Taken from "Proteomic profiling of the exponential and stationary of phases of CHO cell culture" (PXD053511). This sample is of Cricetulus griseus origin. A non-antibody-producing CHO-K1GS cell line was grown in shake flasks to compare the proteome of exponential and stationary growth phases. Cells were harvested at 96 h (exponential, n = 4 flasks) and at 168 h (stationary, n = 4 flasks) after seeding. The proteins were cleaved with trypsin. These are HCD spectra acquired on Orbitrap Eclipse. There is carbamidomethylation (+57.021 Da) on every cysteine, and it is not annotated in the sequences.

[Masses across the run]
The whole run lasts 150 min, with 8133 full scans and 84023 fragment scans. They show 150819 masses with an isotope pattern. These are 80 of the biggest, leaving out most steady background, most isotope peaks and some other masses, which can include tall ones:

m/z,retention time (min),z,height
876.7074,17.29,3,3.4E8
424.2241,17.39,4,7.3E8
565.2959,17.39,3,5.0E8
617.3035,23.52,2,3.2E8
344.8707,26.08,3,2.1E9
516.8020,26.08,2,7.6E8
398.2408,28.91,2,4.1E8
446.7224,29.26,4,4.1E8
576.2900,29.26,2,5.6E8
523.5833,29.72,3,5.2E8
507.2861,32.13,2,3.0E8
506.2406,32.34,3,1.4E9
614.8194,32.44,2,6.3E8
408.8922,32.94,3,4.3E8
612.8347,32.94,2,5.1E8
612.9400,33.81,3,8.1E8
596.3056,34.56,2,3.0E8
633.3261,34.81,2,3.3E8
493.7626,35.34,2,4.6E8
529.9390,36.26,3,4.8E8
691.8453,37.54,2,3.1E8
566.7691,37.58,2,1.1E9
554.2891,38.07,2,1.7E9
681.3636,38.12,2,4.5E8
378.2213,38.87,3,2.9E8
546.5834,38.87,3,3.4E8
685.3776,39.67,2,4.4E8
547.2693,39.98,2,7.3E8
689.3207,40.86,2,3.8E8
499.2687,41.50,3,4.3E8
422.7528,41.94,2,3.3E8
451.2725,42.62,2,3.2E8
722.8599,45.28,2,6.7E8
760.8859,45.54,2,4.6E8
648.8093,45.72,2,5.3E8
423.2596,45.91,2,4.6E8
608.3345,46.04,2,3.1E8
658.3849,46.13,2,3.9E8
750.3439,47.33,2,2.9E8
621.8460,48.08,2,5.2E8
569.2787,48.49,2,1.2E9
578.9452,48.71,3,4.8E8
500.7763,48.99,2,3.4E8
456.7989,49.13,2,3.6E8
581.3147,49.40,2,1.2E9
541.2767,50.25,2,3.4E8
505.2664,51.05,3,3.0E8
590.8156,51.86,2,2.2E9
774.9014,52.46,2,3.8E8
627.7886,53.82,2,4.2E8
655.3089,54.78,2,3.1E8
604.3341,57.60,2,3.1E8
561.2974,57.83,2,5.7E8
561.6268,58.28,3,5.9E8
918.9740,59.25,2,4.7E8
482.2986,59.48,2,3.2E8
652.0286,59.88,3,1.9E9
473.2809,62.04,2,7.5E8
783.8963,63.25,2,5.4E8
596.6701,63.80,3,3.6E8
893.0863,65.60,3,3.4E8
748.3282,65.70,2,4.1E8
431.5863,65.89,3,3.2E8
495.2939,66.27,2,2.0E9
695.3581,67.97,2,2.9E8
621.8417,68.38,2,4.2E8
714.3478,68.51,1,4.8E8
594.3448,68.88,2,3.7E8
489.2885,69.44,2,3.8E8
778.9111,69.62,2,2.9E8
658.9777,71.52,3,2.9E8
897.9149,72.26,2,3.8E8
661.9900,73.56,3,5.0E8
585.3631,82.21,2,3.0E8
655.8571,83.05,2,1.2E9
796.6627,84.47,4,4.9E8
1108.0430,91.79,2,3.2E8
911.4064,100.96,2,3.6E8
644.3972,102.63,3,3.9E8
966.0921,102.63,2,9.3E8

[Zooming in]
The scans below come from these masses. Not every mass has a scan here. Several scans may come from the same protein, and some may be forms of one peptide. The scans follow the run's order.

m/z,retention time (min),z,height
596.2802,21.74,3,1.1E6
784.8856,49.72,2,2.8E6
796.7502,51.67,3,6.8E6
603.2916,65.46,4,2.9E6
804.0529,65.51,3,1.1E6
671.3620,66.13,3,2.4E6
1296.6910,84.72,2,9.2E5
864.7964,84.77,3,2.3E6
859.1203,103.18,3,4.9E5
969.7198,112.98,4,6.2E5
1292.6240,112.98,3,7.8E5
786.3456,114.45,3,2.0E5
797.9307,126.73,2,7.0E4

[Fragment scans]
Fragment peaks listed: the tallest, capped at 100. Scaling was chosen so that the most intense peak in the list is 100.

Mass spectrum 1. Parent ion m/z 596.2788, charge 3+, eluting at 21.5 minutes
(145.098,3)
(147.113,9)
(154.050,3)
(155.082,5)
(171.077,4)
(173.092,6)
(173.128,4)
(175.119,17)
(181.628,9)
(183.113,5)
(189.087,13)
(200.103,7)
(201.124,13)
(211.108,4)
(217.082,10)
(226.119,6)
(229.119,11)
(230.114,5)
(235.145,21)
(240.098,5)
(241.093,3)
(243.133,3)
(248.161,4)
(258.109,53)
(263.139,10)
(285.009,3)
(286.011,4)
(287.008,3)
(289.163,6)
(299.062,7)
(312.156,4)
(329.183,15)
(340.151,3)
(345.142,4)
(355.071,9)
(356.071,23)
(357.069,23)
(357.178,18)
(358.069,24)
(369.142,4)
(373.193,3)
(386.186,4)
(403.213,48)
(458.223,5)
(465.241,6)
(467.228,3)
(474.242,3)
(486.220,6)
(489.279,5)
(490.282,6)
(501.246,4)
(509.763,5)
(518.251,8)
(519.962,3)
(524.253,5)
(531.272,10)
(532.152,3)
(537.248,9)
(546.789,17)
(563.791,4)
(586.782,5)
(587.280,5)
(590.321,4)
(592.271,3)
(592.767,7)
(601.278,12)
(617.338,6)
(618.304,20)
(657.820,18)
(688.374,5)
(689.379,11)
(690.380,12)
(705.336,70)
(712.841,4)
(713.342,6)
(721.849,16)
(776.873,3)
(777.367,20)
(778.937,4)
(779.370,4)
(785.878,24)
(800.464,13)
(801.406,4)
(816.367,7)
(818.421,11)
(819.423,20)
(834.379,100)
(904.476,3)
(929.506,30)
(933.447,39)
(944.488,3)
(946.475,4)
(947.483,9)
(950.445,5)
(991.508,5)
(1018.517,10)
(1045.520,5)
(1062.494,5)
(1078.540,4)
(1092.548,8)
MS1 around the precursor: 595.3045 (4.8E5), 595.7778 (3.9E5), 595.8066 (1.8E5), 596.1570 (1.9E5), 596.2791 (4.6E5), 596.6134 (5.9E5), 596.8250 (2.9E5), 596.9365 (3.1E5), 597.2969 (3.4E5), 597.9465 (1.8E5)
Fragment assignments: 175.12 y1, 189.09 a2, 217.08 b2, 345.14 b3, 524.25 y12^3, 537.25 y8^2, 592.27 y9-18^2, 592.77 y9-17^2, 601.28 y9^2, 657.82 y10^2, 712.84 y11-18^2, 713.34 y11-17^2, 721.85 y11^2, 776.87 y12-18^2, 777.37 y12-17^2, 785.88 y12^2
ID: SEQQLQEEEEPERR (90%)
Probably co-isolated: GAEVESSQPMR [z=2] - 258.11 b3, 357.18 b4, 403.21 y3, 486.22 b5, 531.27 y4, 618.30 y5, 705.34 y6, 834.38 y7, 933.45 y8, 1062.49 y9

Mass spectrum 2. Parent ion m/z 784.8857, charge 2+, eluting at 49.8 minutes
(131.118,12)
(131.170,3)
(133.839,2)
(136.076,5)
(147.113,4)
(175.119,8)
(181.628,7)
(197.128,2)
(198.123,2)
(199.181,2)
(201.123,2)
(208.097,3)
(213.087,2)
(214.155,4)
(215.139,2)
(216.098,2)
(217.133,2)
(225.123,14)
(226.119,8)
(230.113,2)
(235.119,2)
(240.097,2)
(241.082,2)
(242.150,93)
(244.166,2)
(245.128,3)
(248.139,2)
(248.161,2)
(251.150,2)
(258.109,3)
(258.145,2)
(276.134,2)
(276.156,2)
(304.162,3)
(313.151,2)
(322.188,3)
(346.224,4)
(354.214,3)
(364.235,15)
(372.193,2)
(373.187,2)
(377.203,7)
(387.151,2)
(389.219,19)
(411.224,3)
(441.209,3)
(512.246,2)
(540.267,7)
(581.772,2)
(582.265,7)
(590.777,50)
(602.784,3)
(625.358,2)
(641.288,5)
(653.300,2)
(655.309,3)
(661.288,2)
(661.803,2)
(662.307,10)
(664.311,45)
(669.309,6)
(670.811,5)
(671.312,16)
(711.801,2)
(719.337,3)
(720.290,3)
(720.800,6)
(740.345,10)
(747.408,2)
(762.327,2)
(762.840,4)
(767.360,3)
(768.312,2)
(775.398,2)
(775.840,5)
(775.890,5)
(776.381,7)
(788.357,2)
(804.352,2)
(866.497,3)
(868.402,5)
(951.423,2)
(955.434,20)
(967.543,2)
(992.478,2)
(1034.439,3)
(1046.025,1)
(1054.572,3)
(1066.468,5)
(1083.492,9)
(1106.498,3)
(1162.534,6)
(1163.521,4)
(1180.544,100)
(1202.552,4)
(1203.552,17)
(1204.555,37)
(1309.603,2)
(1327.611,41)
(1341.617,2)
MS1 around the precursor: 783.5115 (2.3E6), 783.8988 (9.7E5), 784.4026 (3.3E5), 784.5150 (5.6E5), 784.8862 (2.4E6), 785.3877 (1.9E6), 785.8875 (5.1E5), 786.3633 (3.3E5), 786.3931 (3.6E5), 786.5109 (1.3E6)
Fragment assignments: 136.08 imm. Y, 147.11 y1, 198.12 int PQ-28, 214.16 a2, 216.10 int QS, 217.13 int FP-28, 225.12 b2-17, 226.12 int PQ, 242.15 b2, 245.13 int FP, 248.14 int QF-28, 258.15 y2-18, 276.13 int QF, 276.16 y2, 313.15 int PQS, 372.19 b3-17, 373.19 int QFP, 377.20 y3, 389.22 b3, 441.21 int PQSQ, 512.25 int PQSQA, 540.27 y4, 581.77 y10-18^2, 582.27 y10-17^2, 590.78 y10^2, 641.29 int PQSQAE, 655.31 y11-18^2, 664.31 y11^2, 669.31 y5, 719.34 y12-18^2, 740.35 y6, 868.40 y7, 955.43 y8, 1066.47 y9-17, 1083.49 y9, 1162.53 y10-18, 1163.52 y10-17, 1180.54 y10, 1309.60 y11-18, 1327.61 y11
ID: LQFPQSQAEYTEK (99%)

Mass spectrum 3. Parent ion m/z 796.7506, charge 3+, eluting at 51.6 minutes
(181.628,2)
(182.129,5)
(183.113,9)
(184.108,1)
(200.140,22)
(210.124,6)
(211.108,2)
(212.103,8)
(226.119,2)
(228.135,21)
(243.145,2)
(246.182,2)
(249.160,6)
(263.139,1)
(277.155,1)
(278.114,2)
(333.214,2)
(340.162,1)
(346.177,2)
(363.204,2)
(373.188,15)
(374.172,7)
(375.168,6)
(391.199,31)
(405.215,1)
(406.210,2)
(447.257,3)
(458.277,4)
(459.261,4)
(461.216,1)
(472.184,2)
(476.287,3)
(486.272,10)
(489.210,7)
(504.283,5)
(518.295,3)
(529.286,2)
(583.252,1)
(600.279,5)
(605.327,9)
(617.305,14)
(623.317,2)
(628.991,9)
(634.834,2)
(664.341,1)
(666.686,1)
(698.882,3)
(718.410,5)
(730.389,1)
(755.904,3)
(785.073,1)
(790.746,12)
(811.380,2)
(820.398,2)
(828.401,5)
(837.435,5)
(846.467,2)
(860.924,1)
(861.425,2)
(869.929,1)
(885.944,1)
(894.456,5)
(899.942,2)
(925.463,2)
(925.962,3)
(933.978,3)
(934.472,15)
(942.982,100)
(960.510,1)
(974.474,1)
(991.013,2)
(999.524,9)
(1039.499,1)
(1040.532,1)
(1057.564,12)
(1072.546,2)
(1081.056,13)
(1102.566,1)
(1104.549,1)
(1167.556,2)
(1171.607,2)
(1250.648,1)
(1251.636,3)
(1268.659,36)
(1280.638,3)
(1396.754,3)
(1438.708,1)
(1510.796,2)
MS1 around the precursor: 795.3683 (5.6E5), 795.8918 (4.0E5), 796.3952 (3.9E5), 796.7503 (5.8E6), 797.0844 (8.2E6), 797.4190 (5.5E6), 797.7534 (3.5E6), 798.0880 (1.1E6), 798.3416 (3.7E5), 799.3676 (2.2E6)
Fragment assignments: 184.11 int PN-28, 200.14 a2, 210.12 b2-18, 211.11 b2-17, 212.10 int PN, 228.14 b2, 243.15 int NK, 246.18 y2, 249.16 int YI-28, 263.14 int VY, 277.16 int YI, 278.11 int NY, 333.21 y3, 340.16 int PNQ, 363.20 a3, 373.19 b3-18, 374.17 b3-17, 375.17 int PNY, 391.20 b3, 406.21 int YNK, 447.26 y4, 476.29 a4, 486.27 b4-18, 489.21 int PNYN, 504.28 b4, 518.30 y5, 529.29 y10^2, 605.33 y6, 617.31 int PNYNK, 634.83 y12^2, 664.34 int PNPNQI, 666.69 y18^3, 698.88 y13^2, 718.41 y7, 755.90 y14^2, 790.75 precursor-18^3, 837.44 y15^2, 846.47 y8, 885.94 y16-17^2, 894.46 y16^2, 933.98 y17-18^2, 934.47 y17-17^2, 942.98 y17^2, 960.51 y9, 974.47 b8-18, 991.01 y18-17^2, 999.52 y18^2, 1040.53 y10-17, 1057.56 y10, 1072.55 y19-17^2, 1081.06 y19^2, 1102.57 b9-18, 1171.61 y11, 1250.65 y12-18, 1251.64 y12-17, 1268.66 y12, 1396.75 y13, 1510.80 y14
ID: QVYIPNYNKPNPNQISANSVK (99%)

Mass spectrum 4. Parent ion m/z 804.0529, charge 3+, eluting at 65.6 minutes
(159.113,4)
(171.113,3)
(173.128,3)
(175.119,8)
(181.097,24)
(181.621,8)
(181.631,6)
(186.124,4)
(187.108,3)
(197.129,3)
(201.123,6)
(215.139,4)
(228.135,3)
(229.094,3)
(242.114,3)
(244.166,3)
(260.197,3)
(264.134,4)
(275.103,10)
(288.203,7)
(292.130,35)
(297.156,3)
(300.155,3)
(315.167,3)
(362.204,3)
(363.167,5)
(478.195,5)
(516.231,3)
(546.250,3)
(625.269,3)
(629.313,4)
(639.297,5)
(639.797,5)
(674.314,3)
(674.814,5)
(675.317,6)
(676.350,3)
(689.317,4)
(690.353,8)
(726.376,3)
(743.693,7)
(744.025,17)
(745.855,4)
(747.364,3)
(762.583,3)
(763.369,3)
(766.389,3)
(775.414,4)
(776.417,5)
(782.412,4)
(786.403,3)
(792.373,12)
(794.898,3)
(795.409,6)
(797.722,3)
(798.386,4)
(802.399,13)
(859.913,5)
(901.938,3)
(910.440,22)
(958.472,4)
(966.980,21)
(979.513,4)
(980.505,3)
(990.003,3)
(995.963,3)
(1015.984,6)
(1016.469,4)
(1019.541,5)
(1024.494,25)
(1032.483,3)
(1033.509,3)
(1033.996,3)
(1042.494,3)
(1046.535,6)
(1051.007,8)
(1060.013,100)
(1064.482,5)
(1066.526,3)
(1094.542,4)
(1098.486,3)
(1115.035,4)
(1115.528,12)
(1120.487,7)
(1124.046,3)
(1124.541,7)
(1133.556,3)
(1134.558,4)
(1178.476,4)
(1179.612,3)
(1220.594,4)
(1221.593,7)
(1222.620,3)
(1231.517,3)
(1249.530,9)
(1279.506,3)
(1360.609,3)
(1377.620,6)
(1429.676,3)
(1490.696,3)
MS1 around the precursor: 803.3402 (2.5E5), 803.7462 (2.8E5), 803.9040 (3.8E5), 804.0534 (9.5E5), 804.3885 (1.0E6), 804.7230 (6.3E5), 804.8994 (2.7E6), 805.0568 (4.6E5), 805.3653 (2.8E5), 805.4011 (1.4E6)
Fragment assignments: 197.13 int IT-18, 215.14 int IT, 264.13 a2, 275.10 b2-17, 292.13 b2, 300.16 int ADI, 362.20 y3, 363.17 b3, 478.20 b4, 625.27 y11^2, 674.31 b6-18, 689.32 y12^2, 690.35 y6, 745.86 y13^2, 802.40 y14^2, 859.91 y15^2, 910.44 y16^2, 966.98 y17^2, 1016.47 b18-17^2, 1024.49 y18^2, 1051.01 y19-18^2, 1060.01 y19^2, 1115.04 y20-18^2, 1115.53 y20-17^2, 1120.49 y10, 1124.05 y20^2, 1124.54 y20^2 M+1, 1231.52 y11-18, 1249.53 y11, 1360.61 y12-17, 1377.62 y12
ID: YQADITDLLKEGEEDGRDQSK (99%)
Probably co-isolated: VGASASDGSVCVLDLR [z=2] - 175.12 y1, 228.14 b3, 288.20 y2, 315.17 b4, 775.41 y6, 1133.56 y10, 1220.59 y11

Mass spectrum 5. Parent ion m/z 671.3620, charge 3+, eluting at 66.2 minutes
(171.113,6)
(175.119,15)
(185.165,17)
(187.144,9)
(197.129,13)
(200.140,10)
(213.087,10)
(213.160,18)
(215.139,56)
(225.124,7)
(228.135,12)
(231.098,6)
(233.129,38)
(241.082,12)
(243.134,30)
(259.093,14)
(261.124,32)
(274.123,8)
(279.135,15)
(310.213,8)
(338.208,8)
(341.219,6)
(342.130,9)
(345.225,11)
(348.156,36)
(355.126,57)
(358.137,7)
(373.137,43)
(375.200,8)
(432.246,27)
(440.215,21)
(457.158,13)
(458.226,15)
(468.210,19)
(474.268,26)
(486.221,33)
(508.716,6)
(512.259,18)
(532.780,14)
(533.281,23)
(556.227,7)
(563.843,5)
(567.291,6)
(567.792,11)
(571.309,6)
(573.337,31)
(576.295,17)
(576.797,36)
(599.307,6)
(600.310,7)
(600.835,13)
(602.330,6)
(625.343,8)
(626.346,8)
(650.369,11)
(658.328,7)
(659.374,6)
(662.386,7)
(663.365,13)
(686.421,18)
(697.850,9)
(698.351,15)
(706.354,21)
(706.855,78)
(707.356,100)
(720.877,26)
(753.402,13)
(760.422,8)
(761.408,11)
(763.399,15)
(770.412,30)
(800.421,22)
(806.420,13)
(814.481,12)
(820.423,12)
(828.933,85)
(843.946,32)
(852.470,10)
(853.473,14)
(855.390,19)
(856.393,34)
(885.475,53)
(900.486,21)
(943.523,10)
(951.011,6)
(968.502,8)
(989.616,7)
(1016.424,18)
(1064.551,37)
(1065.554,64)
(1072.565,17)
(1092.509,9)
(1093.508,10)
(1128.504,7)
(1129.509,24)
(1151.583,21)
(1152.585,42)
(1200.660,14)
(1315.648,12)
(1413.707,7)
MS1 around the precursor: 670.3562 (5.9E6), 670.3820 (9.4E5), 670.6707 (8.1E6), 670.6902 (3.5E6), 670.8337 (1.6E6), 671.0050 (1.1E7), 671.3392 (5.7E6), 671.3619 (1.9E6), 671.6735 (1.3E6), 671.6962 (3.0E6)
Fragment assignments: 175.12 y1, 215.14 a2, 225.12 b2-18, 228.14 int LGG, 243.13 b2, 338.21 b3-18, 341.22 int QLV, 345.23 y3, 358.14 int GGQD, 474.27 y4, 573.34 y5, 600.84 y10^2, 650.37 y11^2, 686.42 y6, 763.40 y13-17^2, 800.42 y14^2, 814.48 y7, 820.42 y15-17^2, 828.93 y15^2, 885.48 y16^2, 943.52 y8, 1072.57 y9, 1200.66 y10
ID: ELLGGQDVKEEQLVEAVR (99%)

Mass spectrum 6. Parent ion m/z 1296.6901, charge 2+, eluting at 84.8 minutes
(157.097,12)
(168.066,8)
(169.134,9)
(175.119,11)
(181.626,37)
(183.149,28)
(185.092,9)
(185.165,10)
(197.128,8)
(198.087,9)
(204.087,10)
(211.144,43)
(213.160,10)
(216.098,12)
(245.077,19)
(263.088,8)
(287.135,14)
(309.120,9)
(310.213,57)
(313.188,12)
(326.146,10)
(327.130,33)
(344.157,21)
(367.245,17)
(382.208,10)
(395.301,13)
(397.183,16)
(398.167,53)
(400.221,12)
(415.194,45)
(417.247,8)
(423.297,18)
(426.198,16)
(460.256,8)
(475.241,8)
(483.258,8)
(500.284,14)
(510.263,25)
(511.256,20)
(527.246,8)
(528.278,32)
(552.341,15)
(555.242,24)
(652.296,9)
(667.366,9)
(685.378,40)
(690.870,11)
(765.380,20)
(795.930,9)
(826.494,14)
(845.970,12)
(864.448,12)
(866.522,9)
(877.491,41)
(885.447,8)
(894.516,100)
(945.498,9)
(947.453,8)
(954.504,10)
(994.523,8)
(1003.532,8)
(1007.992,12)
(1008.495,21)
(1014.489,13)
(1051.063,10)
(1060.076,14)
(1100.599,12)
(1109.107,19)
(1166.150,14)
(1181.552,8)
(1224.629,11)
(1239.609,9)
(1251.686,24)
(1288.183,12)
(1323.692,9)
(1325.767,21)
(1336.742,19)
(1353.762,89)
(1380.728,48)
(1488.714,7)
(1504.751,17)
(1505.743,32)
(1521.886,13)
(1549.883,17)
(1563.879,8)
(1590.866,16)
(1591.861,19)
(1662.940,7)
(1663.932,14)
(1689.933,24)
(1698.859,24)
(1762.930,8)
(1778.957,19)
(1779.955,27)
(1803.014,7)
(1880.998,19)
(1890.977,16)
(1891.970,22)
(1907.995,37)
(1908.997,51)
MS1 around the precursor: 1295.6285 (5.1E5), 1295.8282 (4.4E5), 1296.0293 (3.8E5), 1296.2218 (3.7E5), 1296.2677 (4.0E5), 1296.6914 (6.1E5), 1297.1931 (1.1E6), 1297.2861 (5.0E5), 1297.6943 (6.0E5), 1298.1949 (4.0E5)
Fragment assignments: 169.13 int PV-28, 183.15 int LP-28, 185.17 int IV-28, 197.13 int PV, 198.09 b2-18, 211.14 int LP, 213.16 int IV, 216.10 b2, 245.08 y2-18, 263.09 y2, 287.14 int SQA, 310.21 int PIV, 313.19 int QAL, 326.15 b3-18, 327.13 b3-17, 344.16 b3, 367.25 int PLR, 382.21 int APVN, 397.18 b4-18, 398.17 b4-17, 400.22 int SQAL, 415.19 b4, 423.30 int PIVI, 426.20 int PVND, 460.26 int PPPPA, 475.24 y4, 500.28 a5, 510.26 b5-18, 511.26 b5-17, 528.28 b5, 552.34 int PIVIE, 555.24 int PVNDE, 652.30 int PVNDEP, 667.37 y6-18, 685.38 y6, 866.52 a8, 877.49 b8-17, 894.52 b8, 945.50 b18-18^2, 954.50 b18^2, 994.52 b19-17^2, 1051.06 b20-17^2, 1100.60 b21-17^2, 1109.11 b21^2, 1239.61 y11, 1288.18 precursor-17^2, 1325.77 a13, 1336.74 b13-17, 1353.76 b13, 1504.75 y14, 1521.89 a15, 1549.88 b15, 1663.93 b16, 1698.86 y16, 1778.96 b17, 1779.96 b17 M+1, 1890.98 b18-17, 1891.97 b18-17 M+1, 1908.00 b18, 1909.00 b18 M+1
ID: QSQALPLRPPPPAPVNDEPIVIED (98%)

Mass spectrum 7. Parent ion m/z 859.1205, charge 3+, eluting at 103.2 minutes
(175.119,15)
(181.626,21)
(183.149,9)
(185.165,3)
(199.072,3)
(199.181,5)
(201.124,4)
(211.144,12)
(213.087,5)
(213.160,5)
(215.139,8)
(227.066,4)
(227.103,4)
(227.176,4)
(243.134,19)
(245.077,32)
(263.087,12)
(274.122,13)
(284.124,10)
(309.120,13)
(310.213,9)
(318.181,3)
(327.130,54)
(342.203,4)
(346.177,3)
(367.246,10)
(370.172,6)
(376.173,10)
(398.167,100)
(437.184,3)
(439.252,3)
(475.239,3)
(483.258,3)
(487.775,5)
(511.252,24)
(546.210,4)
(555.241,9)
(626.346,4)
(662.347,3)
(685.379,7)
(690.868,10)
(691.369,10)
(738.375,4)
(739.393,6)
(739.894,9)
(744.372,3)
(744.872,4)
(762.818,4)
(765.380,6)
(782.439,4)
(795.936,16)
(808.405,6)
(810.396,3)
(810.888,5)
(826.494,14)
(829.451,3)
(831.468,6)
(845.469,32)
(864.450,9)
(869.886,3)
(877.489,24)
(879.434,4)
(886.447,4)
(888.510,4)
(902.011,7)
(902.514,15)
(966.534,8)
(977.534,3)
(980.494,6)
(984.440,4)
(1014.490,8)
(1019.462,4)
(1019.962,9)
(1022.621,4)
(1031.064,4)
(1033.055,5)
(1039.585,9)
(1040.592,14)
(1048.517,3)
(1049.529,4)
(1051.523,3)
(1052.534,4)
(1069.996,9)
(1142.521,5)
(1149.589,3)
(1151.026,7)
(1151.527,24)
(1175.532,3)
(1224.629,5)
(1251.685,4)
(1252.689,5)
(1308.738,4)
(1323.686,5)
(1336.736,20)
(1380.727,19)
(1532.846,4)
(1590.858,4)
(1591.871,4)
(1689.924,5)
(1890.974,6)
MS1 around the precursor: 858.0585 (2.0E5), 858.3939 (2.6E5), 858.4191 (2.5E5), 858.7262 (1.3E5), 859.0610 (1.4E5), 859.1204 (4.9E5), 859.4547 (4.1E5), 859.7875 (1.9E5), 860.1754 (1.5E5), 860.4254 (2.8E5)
Relative to scan 6, the neutral mass is about 17.03 Da lighter. Recurring here: that scan's y2, y4 and y6. Moved by the same mass: scan 6's b2 to 199.07, b3 to 327.13, b4 to 398.17, b5 to 511.25, b8 to 877.49.
Fragment assignments: 199.07 b2, 245.08 y2-18, 263.09 y2, 309.12 b3-18, 310.21 int PIV, 327.13 b3, 342.20 int VIE, 367.25 int PLR, 370.17 a4, 376.17 y3, 398.17 b4, 439.25 b8^2, 475.24 y4, 483.26 a5, 487.78 b9^2, 511.25 b5, 555.24 int PVNDE, 685.38 y6, 877.49 b8, 1033.06 y19^2, 1308.74 a13, 1336.74 b13, 1532.85 b15, 1890.97 b18
ID: [-17.0265]-QSQALPLRPPPPAPVNDEPIVIED (99%)

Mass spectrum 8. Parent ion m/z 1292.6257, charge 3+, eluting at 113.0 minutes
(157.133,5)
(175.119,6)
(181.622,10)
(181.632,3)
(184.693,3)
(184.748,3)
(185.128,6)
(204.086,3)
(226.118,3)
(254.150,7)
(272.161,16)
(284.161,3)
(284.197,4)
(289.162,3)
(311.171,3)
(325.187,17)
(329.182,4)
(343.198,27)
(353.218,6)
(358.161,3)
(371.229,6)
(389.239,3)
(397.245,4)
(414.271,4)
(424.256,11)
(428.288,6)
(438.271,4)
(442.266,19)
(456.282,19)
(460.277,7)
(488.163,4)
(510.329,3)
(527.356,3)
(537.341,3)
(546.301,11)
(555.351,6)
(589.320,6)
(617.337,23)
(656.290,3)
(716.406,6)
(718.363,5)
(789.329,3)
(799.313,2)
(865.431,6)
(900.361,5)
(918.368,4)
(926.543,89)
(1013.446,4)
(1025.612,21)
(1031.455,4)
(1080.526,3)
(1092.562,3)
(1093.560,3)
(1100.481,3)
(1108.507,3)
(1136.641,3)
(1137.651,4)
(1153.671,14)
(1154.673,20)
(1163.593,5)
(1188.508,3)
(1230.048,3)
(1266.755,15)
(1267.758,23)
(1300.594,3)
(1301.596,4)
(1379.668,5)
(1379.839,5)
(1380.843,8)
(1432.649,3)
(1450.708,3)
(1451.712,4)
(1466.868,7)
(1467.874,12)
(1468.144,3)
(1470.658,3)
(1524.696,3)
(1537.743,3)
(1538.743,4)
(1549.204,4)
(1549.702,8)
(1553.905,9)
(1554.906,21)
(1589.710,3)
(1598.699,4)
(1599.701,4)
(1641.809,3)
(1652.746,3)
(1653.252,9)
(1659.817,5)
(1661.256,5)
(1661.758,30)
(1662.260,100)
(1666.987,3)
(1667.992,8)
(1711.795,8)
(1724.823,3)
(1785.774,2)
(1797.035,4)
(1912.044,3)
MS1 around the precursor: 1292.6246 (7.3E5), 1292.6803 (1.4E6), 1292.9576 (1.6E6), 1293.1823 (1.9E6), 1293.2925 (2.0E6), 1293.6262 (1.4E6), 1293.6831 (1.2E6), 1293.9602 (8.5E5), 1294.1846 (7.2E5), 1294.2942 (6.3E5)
Fragment assignments: 157.13 a2, 185.13 b2, 254.15 b3-18, 272.16 b3, 284.20 int ALV, 311.17 int GGPV, 325.19 b4-18, 343.20 b4, 371.23 y3-18, 389.24 y3, 428.29 a5, 438.27 b5-18, 442.27 y4-18, 456.28 b5, 460.28 y4, 527.36 a6, 537.34 b6-18, 555.35 b6, 589.32 y5, 718.36 y6, 865.43 y7, 1092.56 y9, 1093.56 y9 M+1, 1163.59 y10, 1379.67 y12, 1450.71 y13, 1451.71 y13 M+1, 1537.74 y14, 1538.74 y14 M+1, 1652.75 y29-17^2, 1653.25 y29-17^2 M+1, 1661.26 y29^2
ID: AISALVPQGGPVLCRDEMEEWSASEANLFEEALEK (90%)
Probably co-isolated: TSIEDQDELSSLLQVPLVAGTVNR [z=2] - 175.12 y1, 289.16 y2, 546.30 y5, 617.34 y6, 716.41 y7, 789.33 b7, 918.37 b8, 926.54 y9, 1025.61 y10, 1031.46 b9, 1153.67 y11, 1266.76 y12, 1379.84 y13, 1466.87 y14, 1553.91 y15, 1666.99 y16

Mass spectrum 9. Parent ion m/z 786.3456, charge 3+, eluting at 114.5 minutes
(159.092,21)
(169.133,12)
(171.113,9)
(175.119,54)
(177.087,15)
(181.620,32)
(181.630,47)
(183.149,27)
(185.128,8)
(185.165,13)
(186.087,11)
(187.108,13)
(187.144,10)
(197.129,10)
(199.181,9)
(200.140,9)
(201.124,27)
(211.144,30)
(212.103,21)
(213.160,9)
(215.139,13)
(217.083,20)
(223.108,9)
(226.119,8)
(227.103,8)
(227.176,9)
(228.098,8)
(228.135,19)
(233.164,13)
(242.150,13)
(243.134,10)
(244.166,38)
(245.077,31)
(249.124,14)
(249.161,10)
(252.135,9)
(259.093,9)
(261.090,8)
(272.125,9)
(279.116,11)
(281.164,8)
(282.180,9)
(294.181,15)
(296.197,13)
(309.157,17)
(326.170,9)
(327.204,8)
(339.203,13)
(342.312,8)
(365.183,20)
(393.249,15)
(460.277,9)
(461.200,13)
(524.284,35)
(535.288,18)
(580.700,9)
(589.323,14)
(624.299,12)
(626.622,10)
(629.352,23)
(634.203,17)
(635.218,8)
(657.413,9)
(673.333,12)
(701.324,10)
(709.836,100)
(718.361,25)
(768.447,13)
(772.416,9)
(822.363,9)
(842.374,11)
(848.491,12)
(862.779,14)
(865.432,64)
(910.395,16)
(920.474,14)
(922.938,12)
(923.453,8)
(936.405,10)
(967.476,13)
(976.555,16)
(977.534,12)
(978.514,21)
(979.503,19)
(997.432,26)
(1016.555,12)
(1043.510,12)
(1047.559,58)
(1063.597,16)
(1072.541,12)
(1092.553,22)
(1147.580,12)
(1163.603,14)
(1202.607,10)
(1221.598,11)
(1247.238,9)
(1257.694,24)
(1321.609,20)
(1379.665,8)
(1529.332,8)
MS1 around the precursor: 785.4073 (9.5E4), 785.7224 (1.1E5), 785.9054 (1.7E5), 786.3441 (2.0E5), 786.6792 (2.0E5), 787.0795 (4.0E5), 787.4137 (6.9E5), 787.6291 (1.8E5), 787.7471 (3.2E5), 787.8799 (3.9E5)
Against scan 8, the neutral mass is about 1518.84 Da lighter. Shared peaks include scan 8's y4, y5, y6, y7, y9, y10 and y12.
Fragment assignments: 159.09 imm. W, 217.08 a2, 245.08 b2, 460.28 y4, 589.32 y5, 634.20 b5, 718.36 y6, 865.43 y7, 978.51 y8, 1092.55 y9, 1163.60 y10, 1379.67 y12
ID: DEMEEWSASEANLFEEALEK (99%)

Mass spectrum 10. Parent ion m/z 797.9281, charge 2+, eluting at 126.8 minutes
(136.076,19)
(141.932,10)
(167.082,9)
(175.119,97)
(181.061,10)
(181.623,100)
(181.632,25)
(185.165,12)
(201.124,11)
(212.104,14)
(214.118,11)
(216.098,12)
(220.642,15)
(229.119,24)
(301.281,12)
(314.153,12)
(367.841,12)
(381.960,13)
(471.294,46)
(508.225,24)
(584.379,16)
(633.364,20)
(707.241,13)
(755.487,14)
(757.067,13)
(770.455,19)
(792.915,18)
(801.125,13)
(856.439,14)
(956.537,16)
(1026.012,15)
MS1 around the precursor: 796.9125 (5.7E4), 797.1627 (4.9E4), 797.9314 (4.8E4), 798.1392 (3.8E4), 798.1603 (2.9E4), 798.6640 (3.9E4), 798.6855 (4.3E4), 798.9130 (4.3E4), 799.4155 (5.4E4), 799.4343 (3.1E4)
Fragment assignments: no assignments
ID: not identified

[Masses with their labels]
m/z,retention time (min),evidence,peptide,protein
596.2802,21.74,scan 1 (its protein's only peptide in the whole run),SEQQLQEEEEPERR,Ralbp1 (rests on one peptide)
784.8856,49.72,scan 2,LQFPQSQAEYTEK,Znhit6
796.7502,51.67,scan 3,QVYIPNYNKPNPNQISANSVK,Mta1
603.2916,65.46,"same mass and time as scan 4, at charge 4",YQADITDLLKEGEEDGRDQSK,Mta1
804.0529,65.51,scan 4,YQADITDLLKEGEEDGRDQSK,Mta1
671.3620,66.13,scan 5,ELLGGQDVKEEQLVEAVR,Znhit6
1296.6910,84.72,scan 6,QSQALPLRPPPPAPVNDEPIVIED,Mta1
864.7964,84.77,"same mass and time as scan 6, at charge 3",QSQALPLRPPPPAPVNDEPIVIED,Mta1
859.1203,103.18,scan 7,[-17.0265]-QSQALPLRPPPPAPVNDEPIVIED,Mta1
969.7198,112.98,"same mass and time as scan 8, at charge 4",AISALVPQGGPVLCRDEMEEWSASEANLFEEALEK,Mta1
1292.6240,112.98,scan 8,AISALVPQGGPVLCRDEMEEWSASEANLFEEALEK,Mta1
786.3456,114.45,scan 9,DEMEEWSASEANLFEEALEK,Mta1
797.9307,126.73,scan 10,unlabelled,-

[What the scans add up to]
- Scans 2 and 5: 2 peptides of Box C/D snoRNA protein 1 (Znhit6, A0A8C2MGK8). These scans cover residues 99-116 and 284-296 of its 404 residues.
- Scans 3, 4, 6, 7, 8 and 9: 5 peptides of Metastasis associated 1 (Mta1, A0A8C2QND7). These scans cover residues 173-193, 268-302, 353-373 and 692-715 of its 715 residues.